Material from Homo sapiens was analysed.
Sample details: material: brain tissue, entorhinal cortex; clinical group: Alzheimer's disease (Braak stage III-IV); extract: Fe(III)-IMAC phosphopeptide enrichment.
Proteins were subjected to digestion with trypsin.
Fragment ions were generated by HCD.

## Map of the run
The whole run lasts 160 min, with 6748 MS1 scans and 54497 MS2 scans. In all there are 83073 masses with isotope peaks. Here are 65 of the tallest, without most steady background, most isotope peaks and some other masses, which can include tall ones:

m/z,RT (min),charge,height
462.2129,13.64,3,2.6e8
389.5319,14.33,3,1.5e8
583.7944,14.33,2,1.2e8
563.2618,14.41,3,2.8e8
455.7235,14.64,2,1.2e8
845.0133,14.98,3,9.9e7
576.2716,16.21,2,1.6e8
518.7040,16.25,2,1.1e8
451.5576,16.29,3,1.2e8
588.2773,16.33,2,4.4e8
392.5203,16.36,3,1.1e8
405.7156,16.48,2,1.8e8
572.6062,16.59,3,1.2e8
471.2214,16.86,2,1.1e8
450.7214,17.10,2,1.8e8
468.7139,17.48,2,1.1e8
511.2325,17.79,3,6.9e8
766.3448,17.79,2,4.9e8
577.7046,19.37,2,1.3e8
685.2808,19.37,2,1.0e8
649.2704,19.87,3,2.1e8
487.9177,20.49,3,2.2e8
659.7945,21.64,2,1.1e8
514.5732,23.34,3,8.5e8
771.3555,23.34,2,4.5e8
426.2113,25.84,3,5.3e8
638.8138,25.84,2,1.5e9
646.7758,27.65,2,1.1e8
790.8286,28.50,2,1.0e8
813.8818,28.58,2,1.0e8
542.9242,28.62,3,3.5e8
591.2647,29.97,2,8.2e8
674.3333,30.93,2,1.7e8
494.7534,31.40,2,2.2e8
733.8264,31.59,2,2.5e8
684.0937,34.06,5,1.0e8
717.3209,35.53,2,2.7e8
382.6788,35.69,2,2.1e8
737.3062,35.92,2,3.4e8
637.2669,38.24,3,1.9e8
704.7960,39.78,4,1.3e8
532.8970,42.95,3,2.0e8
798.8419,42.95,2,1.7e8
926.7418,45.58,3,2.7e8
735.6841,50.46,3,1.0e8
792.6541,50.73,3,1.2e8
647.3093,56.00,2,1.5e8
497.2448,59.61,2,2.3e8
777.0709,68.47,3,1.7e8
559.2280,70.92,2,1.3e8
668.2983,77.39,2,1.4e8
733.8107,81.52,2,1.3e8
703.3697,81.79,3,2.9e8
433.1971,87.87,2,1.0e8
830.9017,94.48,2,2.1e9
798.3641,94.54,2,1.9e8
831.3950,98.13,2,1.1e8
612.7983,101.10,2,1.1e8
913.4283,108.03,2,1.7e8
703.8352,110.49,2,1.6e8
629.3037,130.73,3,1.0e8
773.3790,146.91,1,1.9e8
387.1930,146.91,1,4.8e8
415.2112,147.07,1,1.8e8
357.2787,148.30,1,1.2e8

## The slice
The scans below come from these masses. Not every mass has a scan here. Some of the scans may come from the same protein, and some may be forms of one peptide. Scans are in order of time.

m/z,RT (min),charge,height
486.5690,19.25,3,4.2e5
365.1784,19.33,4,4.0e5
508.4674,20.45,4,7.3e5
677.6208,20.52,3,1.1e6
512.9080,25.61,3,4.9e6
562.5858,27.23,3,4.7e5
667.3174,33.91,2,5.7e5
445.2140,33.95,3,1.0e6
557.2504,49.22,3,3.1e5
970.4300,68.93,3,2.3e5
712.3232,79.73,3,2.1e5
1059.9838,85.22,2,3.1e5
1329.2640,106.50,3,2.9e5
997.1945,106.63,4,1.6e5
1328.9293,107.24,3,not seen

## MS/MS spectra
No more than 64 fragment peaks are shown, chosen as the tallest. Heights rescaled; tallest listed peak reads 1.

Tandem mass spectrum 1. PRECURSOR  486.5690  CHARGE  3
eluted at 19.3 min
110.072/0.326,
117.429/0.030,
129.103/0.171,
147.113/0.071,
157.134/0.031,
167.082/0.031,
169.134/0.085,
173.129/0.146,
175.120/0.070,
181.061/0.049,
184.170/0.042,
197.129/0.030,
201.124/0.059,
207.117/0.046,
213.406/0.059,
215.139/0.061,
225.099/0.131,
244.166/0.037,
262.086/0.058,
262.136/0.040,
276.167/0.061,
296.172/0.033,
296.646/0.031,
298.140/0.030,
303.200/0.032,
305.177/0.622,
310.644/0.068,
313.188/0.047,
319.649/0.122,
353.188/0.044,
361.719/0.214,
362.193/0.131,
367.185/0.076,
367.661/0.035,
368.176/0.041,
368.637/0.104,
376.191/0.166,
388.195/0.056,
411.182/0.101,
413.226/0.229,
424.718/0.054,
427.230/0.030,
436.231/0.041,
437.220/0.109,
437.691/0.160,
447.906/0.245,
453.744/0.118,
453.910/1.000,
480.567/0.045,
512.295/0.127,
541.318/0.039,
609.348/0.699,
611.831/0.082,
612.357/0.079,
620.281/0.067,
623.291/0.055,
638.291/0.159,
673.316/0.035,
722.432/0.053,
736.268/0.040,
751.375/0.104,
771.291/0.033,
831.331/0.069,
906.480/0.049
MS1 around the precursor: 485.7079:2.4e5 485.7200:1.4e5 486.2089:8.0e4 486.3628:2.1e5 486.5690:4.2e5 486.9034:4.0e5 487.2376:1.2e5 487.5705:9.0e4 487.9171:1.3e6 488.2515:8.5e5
Interpreted peaks:
- y1, 175.120
- y2, 276.167
- y3, 413.226
- y3^2, 207.117
- y4, 512.295
- y5, 609.348
- y5^2, 305.177
- y6, 722.432
- y6^2, 361.719
- b2, 225.099
- b6, 736.268
- b6^2, 368.637
- y5-18^2, 296.172
- y8-98, 906.480
- y8-98^2, 453.744
- y11-98^2, 611.831
- b4-18, 436.231
- b5-98^2, 262.136
- b6-98, 638.291
- b6-98^2, 319.649
- b7-98, 751.375
- b7-98^2, 376.191
- b8-98^2, 424.718
- parent-98^3, 453.910
- parent-18^3, 480.567
- int. PV-28, 169.134
- int. PV, 197.129
- immonium H, 110.072
Plausible peptides:
  HSTKS(+79.97)DLPVHTR - very likely, 95%
From: Centrosomal protein of 170 kDa protein B (CEP170B, Q9Y4F5)

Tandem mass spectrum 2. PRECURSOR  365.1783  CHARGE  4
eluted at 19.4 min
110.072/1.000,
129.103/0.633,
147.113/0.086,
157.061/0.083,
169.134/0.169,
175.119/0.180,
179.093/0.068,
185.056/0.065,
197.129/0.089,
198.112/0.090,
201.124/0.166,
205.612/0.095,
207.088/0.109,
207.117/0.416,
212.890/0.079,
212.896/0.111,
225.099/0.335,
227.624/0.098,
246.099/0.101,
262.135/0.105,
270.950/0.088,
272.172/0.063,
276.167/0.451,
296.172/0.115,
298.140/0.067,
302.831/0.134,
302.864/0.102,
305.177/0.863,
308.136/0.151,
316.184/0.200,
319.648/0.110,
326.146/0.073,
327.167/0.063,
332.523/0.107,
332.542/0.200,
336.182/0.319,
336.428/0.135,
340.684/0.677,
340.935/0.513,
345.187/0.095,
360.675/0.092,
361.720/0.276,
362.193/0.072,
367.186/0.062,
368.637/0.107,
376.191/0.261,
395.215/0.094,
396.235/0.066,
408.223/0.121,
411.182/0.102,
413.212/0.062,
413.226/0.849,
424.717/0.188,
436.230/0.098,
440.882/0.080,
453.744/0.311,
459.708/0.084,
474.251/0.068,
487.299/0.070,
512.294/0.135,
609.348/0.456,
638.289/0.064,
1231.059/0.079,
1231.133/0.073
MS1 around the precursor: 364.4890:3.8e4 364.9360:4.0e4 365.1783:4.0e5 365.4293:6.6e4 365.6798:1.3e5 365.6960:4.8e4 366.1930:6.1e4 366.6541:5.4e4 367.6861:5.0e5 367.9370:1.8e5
The same neutral mass as scan 1, in a different charge state and at about the same time. The peaks in common include scan 1's y1, y2, y3, y3^2, y4, y5, y5^2 and y6^2.
Interpreted peaks:
- y1, 175.119
- y2, 276.167
- y3, 413.226
- y3^2, 207.117
- y4, 512.294
- y5, 609.348
- y5^2, 305.177
- y6^2, 361.720
- y11^3, 440.882
- b2, 225.099
- b3, 326.146
- b4^2, 227.624
- b6^2, 368.637
- y3-18, 395.215
- y3-18^2, 198.112
- y5-18^2, 296.172
- y8-98^2, 453.744
- b2-18, 207.088
- b3-18, 308.136
- b4-18, 436.230
- b5-98^2, 262.135
- b6-98, 638.289
- b6-98^2, 319.648
- b7-98^2, 376.191
- b8-98^2, 424.717
- b9-98^2, 474.251
- parent-98^4, 340.684
- parent-18^4, 360.675
- int. PV-28, 169.134
- int. PV, 197.129
- immonium H, 110.072
- parent-98^4 iso1, 340.935
Plausible peptides:
  HSTKS(+79.97)DLPVHTR - near certain, 99%
From: Centrosomal protein of 170 kDa protein B (CEP170B, Q9Y4F5)

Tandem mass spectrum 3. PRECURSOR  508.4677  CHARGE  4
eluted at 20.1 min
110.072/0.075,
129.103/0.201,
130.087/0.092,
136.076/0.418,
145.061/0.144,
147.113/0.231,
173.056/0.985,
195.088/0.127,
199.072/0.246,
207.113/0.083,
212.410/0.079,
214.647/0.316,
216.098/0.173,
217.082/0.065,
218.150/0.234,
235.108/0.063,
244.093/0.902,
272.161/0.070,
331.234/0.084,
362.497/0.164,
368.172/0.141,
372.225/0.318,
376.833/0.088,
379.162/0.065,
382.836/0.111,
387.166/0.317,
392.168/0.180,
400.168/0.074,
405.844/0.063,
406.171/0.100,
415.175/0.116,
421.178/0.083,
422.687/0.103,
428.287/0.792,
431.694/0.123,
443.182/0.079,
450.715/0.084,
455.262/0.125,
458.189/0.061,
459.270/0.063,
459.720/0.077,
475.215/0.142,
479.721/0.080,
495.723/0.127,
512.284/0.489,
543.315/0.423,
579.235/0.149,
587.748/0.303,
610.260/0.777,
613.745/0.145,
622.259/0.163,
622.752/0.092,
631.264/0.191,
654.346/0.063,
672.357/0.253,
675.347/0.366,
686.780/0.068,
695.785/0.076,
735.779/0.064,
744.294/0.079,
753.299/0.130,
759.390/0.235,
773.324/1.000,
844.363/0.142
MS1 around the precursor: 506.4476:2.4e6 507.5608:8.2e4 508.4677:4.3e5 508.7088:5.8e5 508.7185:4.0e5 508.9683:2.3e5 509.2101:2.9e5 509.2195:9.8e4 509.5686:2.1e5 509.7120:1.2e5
Interpreted peaks:
- y1, 147.113
- y2, 218.150
- y3, 331.234
- y4, 428.287
- y4^2, 214.647
- y5, 543.315
- y5^2, 272.161
- y6, 672.357
- y7, 759.390
- b2, 195.088
- b8^2, 431.694
- b9^2, 495.723
- y1-18, 129.103
- y1-17, 130.087
- y6-18, 654.346
- b8-18, 844.363
- b8-18^2, 422.687
- b11-98^2, 587.748
- b12-98^2, 631.264
- b13-98^2, 695.785
- b14-98^2, 753.299
- immonium H, 110.072
Plausible peptides:
  GHKHEDGTQS(+79.97)DSEDPLAK - very likely, 95%
From: Centrosomal protein of 170 kDa protein B (CEP170B, Q9Y4F5)

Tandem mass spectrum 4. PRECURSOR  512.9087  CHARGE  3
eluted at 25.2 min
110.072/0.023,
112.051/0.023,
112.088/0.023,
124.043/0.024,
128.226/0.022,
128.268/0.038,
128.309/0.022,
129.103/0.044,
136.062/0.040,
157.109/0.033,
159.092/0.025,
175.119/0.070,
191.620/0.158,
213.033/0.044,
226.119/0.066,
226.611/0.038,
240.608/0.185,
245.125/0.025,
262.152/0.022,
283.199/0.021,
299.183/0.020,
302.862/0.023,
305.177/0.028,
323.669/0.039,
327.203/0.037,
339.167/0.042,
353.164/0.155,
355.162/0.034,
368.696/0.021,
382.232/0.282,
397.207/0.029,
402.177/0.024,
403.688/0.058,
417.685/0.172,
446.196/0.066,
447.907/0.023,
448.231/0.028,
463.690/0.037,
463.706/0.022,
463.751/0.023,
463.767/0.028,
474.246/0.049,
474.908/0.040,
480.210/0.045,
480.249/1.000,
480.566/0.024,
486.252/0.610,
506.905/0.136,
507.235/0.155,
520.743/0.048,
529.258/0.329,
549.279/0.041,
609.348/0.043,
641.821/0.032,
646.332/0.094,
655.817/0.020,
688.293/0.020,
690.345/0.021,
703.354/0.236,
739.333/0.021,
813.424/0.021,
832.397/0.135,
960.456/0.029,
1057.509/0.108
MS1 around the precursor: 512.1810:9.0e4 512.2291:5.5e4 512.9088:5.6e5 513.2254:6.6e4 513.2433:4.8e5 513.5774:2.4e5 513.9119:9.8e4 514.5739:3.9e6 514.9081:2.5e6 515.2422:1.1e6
Interpreted peaks:
- y1, 175.119
- y2, 262.152
- y3, 448.231
- y4, 549.279
- y5, 646.332
- y5^2, 323.669
- y6, 703.354
- y7, 832.397
- y8, 960.456
- y9, 1057.509
- y9^2, 529.258
- b2^2, 157.109
- b3, 480.210
- b3^2, 240.608
- b5^2, 353.164
- b6^2, 417.685
- b7^2, 446.196
- y2-17, 245.125
- y9-17^2, 520.743
- y11-98^2, 641.821
- b3-98, 382.232
- b3-98^2, 191.620
- b5-17, 688.293
- b6-98^2, 368.696
- b7-98^2, 397.207
- parent-98^3, 480.249
- parent-18^3, 506.905
- parent-17^3, 507.235
- int. PQ, 226.119
- int. PQE, 355.162
- immonium R-17, 112.088
- immonium W, 159.092
Plausible peptides:
  RRS(+79.97)PQEGPTWSR - near certain, 99%
From: Centrosomal protein of 170 kDa protein B (CEP170B, Q9Y4F5)

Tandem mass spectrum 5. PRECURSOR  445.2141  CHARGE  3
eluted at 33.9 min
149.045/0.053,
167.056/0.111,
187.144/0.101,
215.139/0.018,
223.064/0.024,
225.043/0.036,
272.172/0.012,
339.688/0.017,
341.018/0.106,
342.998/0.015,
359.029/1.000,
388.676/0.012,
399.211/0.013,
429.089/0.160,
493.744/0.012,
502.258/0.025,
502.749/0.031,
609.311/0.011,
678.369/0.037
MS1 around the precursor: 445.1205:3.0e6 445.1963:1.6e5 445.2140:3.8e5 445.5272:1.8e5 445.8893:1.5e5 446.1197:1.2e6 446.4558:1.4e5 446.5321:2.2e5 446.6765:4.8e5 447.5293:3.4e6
Interpreted peaks:
- y3, 399.211
- y6^2, 388.676
- b2, 215.139
- y6-98, 678.369
- y6-98^2, 339.688
- a2, 187.144
Plausible peptides:
  TLQNTPS(+79.97)LHSR - very likely, 85%
  TLQNTPSLHS(+79.97)R - long shot, 5%
The peaks do not settle the modification site.
From: Peroxisomal membrane protein PEX16 (PEX16, Q9Y5Y5)

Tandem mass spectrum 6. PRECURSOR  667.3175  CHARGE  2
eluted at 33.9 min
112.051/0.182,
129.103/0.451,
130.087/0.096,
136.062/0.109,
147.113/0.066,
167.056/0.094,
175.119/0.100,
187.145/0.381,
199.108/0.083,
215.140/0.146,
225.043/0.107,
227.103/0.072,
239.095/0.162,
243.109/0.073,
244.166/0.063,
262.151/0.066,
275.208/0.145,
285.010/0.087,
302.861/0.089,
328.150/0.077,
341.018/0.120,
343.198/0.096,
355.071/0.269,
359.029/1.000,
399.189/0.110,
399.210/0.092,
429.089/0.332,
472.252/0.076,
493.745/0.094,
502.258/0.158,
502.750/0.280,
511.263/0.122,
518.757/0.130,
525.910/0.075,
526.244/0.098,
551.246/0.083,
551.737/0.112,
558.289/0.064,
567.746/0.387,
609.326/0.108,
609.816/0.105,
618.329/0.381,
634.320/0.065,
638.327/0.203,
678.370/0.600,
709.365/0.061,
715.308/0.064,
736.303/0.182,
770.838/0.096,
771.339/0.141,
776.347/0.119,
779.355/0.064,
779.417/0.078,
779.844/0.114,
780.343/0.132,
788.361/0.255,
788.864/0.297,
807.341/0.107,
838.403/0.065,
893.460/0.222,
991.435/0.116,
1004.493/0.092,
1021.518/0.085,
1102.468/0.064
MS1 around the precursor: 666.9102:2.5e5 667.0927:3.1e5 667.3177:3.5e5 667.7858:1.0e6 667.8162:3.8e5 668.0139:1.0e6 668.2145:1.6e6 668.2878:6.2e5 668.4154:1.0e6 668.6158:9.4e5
Interpreted peaks:
- y1, 175.119
- y2, 262.151
- y3, 399.210
- y6, 776.347
- y8, 991.435
- b2, 215.140
- b3, 343.198
- b5, 558.289
- y6-98, 678.370
- y7-98, 779.417
- y8-98, 893.460
- y9-98, 1021.518
- y9-17, 1102.468
- y9-98^2, 511.263
- y9-18^2, 551.246
- y9-17^2, 551.737
- a2, 187.145
- parent-98^2, 618.329
Plausible peptides:
  TLQNTPS(+79.97)LHSR - near certain, 99%
From: Peroxisomal membrane protein PEX16 (PEX16, Q9Y5Y5)

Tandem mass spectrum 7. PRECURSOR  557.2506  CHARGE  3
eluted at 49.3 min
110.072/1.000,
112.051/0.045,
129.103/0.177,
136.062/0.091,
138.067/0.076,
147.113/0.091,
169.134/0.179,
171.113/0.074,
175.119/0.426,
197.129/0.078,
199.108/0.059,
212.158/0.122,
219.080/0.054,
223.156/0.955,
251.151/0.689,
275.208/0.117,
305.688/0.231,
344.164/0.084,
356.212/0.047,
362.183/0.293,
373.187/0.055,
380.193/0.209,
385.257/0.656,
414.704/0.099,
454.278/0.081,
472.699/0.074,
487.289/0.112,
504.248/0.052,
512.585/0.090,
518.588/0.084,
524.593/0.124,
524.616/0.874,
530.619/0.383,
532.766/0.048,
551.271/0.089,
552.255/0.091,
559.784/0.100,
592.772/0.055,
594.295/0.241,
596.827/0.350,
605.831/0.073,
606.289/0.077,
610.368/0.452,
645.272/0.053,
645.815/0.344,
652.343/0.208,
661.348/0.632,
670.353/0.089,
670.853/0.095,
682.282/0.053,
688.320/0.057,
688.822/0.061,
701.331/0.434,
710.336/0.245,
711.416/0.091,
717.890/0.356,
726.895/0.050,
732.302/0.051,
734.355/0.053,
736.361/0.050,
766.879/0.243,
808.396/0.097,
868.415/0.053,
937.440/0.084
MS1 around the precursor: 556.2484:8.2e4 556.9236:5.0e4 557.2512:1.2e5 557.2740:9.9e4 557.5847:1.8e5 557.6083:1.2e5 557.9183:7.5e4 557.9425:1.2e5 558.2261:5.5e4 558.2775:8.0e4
Interpreted peaks:
- y1, 175.119
- y3, 385.257
- y5, 610.368
- y5^2, 305.688
- y6, 711.416
- y6^2, 356.212
- parent-98^3, 524.593
Plausible peptides:
  SGKS(+79.97)GPS(+79.97)PTTPQPLR - long shot, 35%
  SGKSGPS(+79.97)PT(+79.97)TPQPLR - long shot, 20%
  S(+79.97)GKSGPS(+79.97)PTTPQPLR - long shot, 20%
  anything else - long shot, 25%
The peaks do not settle the modification site.
From: Centrosomal protein of 170 kDa protein B (CEP170B, Q9Y4F5), if the peptide is right

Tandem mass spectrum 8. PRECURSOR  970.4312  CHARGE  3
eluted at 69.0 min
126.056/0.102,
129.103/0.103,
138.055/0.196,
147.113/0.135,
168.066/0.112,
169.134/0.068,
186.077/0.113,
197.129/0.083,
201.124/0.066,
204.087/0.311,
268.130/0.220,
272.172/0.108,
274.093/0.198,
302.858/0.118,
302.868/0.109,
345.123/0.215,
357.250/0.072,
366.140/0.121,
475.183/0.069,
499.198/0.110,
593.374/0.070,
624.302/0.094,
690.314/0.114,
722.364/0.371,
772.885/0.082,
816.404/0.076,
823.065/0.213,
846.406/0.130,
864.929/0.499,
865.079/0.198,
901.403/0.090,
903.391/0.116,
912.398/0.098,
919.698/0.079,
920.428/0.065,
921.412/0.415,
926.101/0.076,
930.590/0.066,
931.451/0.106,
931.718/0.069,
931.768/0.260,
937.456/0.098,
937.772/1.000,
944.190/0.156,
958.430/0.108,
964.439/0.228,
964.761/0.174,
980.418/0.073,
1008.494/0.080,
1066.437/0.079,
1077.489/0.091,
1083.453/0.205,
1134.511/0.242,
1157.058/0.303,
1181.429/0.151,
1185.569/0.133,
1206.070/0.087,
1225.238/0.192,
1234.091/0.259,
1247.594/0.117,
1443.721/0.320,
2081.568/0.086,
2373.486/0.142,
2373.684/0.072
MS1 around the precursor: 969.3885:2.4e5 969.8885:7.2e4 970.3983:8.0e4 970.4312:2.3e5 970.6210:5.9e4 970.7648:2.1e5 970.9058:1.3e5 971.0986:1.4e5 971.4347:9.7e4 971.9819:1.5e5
Interpreted peaks:
- y1, 147.113
- y6, 690.314
- y10, 1077.489
- y11, 1134.511
- y12, 1247.594
- y12^2, 624.302
- y14, 1443.721
- y14^2, 722.364
- y15^2, 772.885
- y16^2, 816.404
- y17^2, 864.929
- y24^2, 1157.058
- y25^2, 1185.569
- y26^2, 1234.091
- b13, 1181.429
- y1-18, 129.103
- b4-98, 345.123
- b6-98, 499.198
- b13-98, 1083.453
- parent-98^3, 937.772
- parent-17^3, 964.761
- int. PV-28, 169.134
- int. PV, 197.129
Plausible peptides:
  MSGS(+79.97)PGPGGSNTAPSTPVIGGSDKPGMEEK - likely, 65%
  MS(+79.97)GSPGPGGSNTAPSTPVIGGSDKPGMEEK - long shot, 25%
The peaks do not settle the modification site.
From: Extended synaptotagmin-2 (ESYT2, A0FGR8)

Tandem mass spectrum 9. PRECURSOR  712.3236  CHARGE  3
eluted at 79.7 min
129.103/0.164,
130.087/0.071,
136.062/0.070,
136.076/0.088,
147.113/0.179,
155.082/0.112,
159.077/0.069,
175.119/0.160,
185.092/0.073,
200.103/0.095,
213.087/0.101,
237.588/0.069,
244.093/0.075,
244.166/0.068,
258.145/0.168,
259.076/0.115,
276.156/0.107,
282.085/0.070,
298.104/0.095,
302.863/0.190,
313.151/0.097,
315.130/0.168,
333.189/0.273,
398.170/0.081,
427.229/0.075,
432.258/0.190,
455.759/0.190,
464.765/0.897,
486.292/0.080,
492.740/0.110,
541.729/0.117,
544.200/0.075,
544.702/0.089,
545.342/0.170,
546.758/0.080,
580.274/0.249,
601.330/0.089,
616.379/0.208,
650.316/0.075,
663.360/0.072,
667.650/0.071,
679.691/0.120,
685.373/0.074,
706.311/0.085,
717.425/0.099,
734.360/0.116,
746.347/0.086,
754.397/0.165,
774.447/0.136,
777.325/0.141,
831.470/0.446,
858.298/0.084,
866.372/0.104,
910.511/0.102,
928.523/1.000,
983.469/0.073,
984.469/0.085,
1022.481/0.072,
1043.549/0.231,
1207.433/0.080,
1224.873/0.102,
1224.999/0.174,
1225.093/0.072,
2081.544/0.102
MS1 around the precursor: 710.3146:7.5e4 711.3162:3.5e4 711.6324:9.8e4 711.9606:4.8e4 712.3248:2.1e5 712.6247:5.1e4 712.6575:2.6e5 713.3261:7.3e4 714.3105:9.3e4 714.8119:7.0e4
Interpreted peaks:
- y1, 175.119
- y3, 333.189
- y4, 432.258
- y5, 545.342
- y6, 616.379
- y7, 717.425
- y8, 774.447
- y9, 831.470
- y10, 928.523
- y10^2, 464.765
- y11, 1043.549
- y16^2, 754.397
- b11, 1207.433
- y10-18, 910.511
- y10-18^2, 455.759
- b2-64, 213.087
- b2-18, 259.076
- b9-98, 866.372
- int. PG, 155.082
- int. GT, 159.077
- int. PS, 185.092
- int. AQ, 200.103
- int. QD, 244.093
- int. VSA, 258.145
- int. PGGT, 313.151
- int. AQD, 315.130
- int. QDPG, 398.170
- int. PPAAQD, 580.274
Plausible peptides:
  EM(+15.99)S(+79.97)PSPPAAQDPGGTALVSAR - toss-up, 50%
  EM(+15.99)SPS(+79.97)PPAAQDPGGTALVSAR - toss-up, 50%
The peaks do not settle the modification site.
From: Centrosomal protein of 170 kDa protein B (CEP170B, Q9Y4F5)

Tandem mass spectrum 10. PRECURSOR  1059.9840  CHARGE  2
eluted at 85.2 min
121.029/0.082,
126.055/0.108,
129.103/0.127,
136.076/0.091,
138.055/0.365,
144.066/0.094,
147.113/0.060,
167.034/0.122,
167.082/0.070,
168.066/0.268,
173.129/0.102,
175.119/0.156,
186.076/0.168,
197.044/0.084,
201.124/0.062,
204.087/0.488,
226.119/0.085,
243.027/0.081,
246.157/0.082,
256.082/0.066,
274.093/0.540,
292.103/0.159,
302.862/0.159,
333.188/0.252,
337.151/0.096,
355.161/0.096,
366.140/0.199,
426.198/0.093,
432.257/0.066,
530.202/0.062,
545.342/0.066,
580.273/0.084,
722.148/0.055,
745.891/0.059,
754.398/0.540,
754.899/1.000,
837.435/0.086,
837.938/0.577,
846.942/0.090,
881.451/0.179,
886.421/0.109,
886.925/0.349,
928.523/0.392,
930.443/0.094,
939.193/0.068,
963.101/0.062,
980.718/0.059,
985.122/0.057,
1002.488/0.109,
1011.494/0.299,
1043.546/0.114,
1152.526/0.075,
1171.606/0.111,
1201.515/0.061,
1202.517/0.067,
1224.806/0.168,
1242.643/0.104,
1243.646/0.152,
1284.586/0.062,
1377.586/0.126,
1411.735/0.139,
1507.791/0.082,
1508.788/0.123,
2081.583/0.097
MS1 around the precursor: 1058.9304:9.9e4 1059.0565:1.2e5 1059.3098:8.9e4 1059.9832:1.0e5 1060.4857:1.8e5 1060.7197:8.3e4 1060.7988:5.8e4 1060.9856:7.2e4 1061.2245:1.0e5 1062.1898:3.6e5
Interpreted peaks:
- y1, 175.119
- y2, 246.157
- y3, 333.188
- y4, 432.257
- y5, 545.342
- y10, 928.523
- y11, 1043.546
- y12, 1171.606
- y13, 1242.643
- y16, 1507.791
- y16^2, 754.398
- y18^2, 886.421
- y16-17^2, 745.891
- y18-98^2, 837.435
- int. PS(+79.97)PPA, 530.202
- int. PPAAQD, 580.273
- y13 iso1, 1243.646
- y16 iso1, 1508.788
Plausible peptides:
  EMSPS(+79.97)PPAAQDPGGTALVSAR - very likely, 95%
From: Centrosomal protein of 170 kDa protein B (CEP170B, Q9Y4F5)

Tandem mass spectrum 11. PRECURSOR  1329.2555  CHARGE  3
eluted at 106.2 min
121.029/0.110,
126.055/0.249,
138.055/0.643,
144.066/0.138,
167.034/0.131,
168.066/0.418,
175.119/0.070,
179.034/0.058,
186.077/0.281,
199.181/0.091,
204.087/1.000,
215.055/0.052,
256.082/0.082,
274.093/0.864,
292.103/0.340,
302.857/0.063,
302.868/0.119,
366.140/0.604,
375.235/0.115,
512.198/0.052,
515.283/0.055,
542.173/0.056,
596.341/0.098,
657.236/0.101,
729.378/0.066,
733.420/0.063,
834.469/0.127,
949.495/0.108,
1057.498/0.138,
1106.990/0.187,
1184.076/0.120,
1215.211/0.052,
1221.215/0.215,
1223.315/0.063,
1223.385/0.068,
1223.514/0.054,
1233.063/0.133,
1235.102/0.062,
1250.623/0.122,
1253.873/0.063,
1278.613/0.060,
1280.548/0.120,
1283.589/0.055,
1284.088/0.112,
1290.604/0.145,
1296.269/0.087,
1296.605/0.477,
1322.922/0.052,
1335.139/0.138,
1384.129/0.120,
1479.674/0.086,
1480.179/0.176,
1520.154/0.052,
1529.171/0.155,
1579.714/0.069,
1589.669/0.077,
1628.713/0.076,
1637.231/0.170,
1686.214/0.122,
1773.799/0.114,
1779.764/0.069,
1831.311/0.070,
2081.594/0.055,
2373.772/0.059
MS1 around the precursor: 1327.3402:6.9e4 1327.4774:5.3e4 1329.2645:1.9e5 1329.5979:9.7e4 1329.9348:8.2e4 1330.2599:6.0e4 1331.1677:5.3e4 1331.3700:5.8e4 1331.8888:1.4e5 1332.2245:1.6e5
Interpreted peaks:
- y1, 175.119
- y3, 375.235
- y7, 733.420
- y8, 834.469
- y9, 949.495
- y12, 1250.623
- y15, 1589.669
- y23^2, 1233.063
- y24^2, 1283.589
- y27^2, 1384.129
- y31^2, 1628.713
- y32^2, 1686.214
- b5, 515.283
- b7, 729.378
- b17, 1773.799
- y21-98^2, 1057.498
- y23-98^2, 1184.076
- y27-98^2, 1335.139
- y29-98^2, 1479.674
- y29-17^2, 1520.154
- y31-98^2, 1579.714
- y32-98^2, 1637.231
- b6-18, 596.341
- a2, 199.181
- parent-98^3, 1296.269
- parent-18^3, 1322.922
- y24^2 iso1, 1284.088
- parent-98^3 iso1, 1296.605
- y29-98^2 iso1, 1480.179
Plausible peptides:
  LLSNSVDAEC(+57.02)EGGSTPRPPEDALS(+79.97)GDSDVDTASTVSLR selected as M+1 - likely, 70%
  LLSN(+0.98)SVDAEC(+57.02)EGGSTPRPPEDALS(+79.97)GDSDVDTASTVSLR - long shot, 15%
  anything else - long shot, 15%
The extra dalton could be deamidation or an isotope peak.
From: Centrosomal protein of 170 kDa protein B (CEP170B, Q9Y4F5)

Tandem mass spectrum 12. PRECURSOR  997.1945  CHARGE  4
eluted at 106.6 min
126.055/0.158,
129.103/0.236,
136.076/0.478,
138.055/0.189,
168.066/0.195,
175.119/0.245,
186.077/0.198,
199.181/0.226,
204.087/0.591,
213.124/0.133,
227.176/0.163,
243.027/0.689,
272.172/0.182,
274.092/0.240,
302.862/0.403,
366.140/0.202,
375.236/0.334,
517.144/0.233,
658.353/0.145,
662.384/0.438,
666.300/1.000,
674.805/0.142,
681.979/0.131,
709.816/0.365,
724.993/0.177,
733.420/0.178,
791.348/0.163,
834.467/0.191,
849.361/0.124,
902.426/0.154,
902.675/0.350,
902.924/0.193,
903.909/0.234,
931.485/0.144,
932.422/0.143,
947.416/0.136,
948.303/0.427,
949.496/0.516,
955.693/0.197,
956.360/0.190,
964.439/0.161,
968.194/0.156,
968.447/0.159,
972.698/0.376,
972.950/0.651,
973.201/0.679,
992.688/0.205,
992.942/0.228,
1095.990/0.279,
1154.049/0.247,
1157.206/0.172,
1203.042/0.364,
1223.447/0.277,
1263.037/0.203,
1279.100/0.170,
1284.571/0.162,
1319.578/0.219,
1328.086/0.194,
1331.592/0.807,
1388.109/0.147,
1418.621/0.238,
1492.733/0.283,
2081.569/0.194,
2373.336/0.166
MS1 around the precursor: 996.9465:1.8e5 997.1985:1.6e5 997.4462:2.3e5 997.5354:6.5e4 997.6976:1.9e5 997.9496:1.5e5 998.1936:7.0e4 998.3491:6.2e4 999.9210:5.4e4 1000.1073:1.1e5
Interpreted peaks:
- y1, 175.119
- y3, 375.236
- y6, 662.384
- y7, 733.420
- y8, 834.467
- y9, 949.496
- b2, 227.176
- y9-18, 931.485
- b26-18^2, 1319.578
- a2, 199.181
- parent-98^4, 972.698
- parent-18^4, 992.688
- parent-17^4, 992.942
- parent-98^4 iso1, 972.950
- parent-98^4 iso2, 973.201
Plausible peptides:
  LLSN(+0.98)SVDAEC(+57.02)EGGSTPRPPEDALSGDS(+79.97)DVDTASTVSLR - long shot, 15%
  LLSNS(+79.97)VDAEC(+57.02)EGGSTPRPPEDALSGDSDVDTASTVSLR selected as M+1 - long shot, 15%
  LLSNSVDAEC(+57.02)EGGST(+79.97)PRPPEDALSGDSDVDTASTVSLR selected as M+1 - long shot, 10%
  LLS(+79.97)NSVDAEC(+57.02)EGGSTPRPPEDALSGDSDVDTASTVSLR selected as M+1 - long shot, 10%
  anything else - toss-up, 50%
From: Centrosomal protein of 170 kDa protein B (CEP170B, Q9Y4F5), if the peptide is right

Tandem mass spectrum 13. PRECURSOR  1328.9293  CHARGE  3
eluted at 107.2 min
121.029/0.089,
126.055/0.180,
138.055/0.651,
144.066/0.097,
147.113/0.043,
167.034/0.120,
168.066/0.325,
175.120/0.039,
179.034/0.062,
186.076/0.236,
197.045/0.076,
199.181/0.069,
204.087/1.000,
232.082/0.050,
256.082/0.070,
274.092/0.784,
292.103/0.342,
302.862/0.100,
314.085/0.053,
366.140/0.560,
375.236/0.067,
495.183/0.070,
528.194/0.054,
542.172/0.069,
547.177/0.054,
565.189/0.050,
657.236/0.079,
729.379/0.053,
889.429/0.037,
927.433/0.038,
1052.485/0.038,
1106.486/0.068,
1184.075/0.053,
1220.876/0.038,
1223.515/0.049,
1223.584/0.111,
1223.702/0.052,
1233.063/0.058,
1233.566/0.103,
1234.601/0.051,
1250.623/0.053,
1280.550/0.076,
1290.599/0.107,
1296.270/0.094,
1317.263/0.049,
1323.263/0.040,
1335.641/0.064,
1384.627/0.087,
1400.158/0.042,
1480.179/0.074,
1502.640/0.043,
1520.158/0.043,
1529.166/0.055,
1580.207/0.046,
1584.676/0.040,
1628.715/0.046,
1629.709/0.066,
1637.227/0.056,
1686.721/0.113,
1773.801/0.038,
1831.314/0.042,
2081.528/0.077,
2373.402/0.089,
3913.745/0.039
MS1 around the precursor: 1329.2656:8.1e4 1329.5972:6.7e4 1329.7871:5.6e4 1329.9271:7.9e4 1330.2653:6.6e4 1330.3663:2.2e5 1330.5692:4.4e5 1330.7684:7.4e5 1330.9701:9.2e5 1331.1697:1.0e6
Interpreted peaks:
- y1, 175.120
- y3, 375.236
- y14, 1502.640
- y23^2, 1233.063
- y31^2, 1628.715
- b7, 729.379
- b17, 1773.801
- b21^2, 1106.486
- y23-98^2, 1184.075
- y24-98^2, 1234.601
- y29-17^2, 1520.158
- y30-17^2, 1584.676
- y32-98^2, 1637.227
- b24-17^2, 1233.566
- a2, 199.181
- parent-98^3, 1296.270
- parent-17^3, 1323.263
Plausible peptides:
  LLSNSVDAEC(+57.02)EGGSTPRPPEDALSGDSDVDTAS(+79.97)TVSLR - long shot, 20%
  LLSNSVDAEC(+57.02)EGGSTPRPPEDALS(+79.97)GDSDVDTASTVSLR - long shot, 15%
  LLSNSVDAEC(+57.02)EGGSTPRPPEDALSGDSDVDT(+79.97)ASTVSLR - long shot, 10%
  LLSNSVDAEC(+57.02)EGGSTPRPPEDALSGDSDVDTAST(+79.97)VSLR - long shot, 10%
  anything else - toss-up, 45%
The peaks do not settle the modification site.
From: Centrosomal protein of 170 kDa protein B (CEP170B, Q9Y4F5), if the peptide is right

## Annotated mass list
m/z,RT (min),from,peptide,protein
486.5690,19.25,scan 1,HSTKS(+79.97)DLPVHTR,CEP170B
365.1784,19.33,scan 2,HSTKS(+79.97)DLPVHTR,CEP170B
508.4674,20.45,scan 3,GHKHEDGTQS(+79.97)DSEDPLAK,CEP170B
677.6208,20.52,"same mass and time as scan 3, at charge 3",GHKHEDGTQS(+79.97)DSEDPLAK,CEP170B
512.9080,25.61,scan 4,RRS(+79.97)PQEGPTWSR,CEP170B
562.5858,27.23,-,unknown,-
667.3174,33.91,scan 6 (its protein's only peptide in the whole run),TLQNTPS(+79.97)LHSR,PEX16 (rests on one peptide)
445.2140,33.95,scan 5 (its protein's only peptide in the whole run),TLQNTPS(+79.97)LHSR (site uncertain),PEX16 (rests on one peptide)
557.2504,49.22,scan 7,SGKS(+79.97)GPS(+79.97)PTTPQPLR (only a guess),"CEP170B, if the peptide is right"
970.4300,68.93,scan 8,MSGS(+79.97)PGPGGSNTAPSTPVIGGSDKPGMEEK (site uncertain),ESYT2
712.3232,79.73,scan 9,EM(+15.99)S(+79.97)PSPPAAQDPGGTALVSAR (site uncertain),CEP170B
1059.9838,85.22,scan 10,EMSPS(+79.97)PPAAQDPGGTALVSAR,CEP170B
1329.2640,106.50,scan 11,LLSNSVDAEC(+57.02)EGGSTPRPPEDALS(+79.97)GDSDVDTASTVSLR selected as M+1 (uncertain),CEP170B
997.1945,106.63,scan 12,LLSN(+0.98)SVDAEC(+57.02)EGGSTPRPPEDALSGDS(+79.97)DVDTASTVSLR (only a guess),"CEP170B, if the peptide is right"
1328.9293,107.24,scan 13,LLSNSVDAEC(+57.02)EGGSTPRPPEDALSGDSDVDTAS(+79.97)TVSLR (only a guess),"CEP170B, if the peptide is right"

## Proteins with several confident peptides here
- Scans 1, 2, 3, 4, 9, 10 and 11: 5 peptides of Centrosomal protein of 170 kDa protein B (CEP170B, Q9Y4F5). These scans cover residues 336-347, 351-368, 770-781, 928-965 and 984-1004 of its 1589 residues. Scans 7, 12 and 13 may belong here too.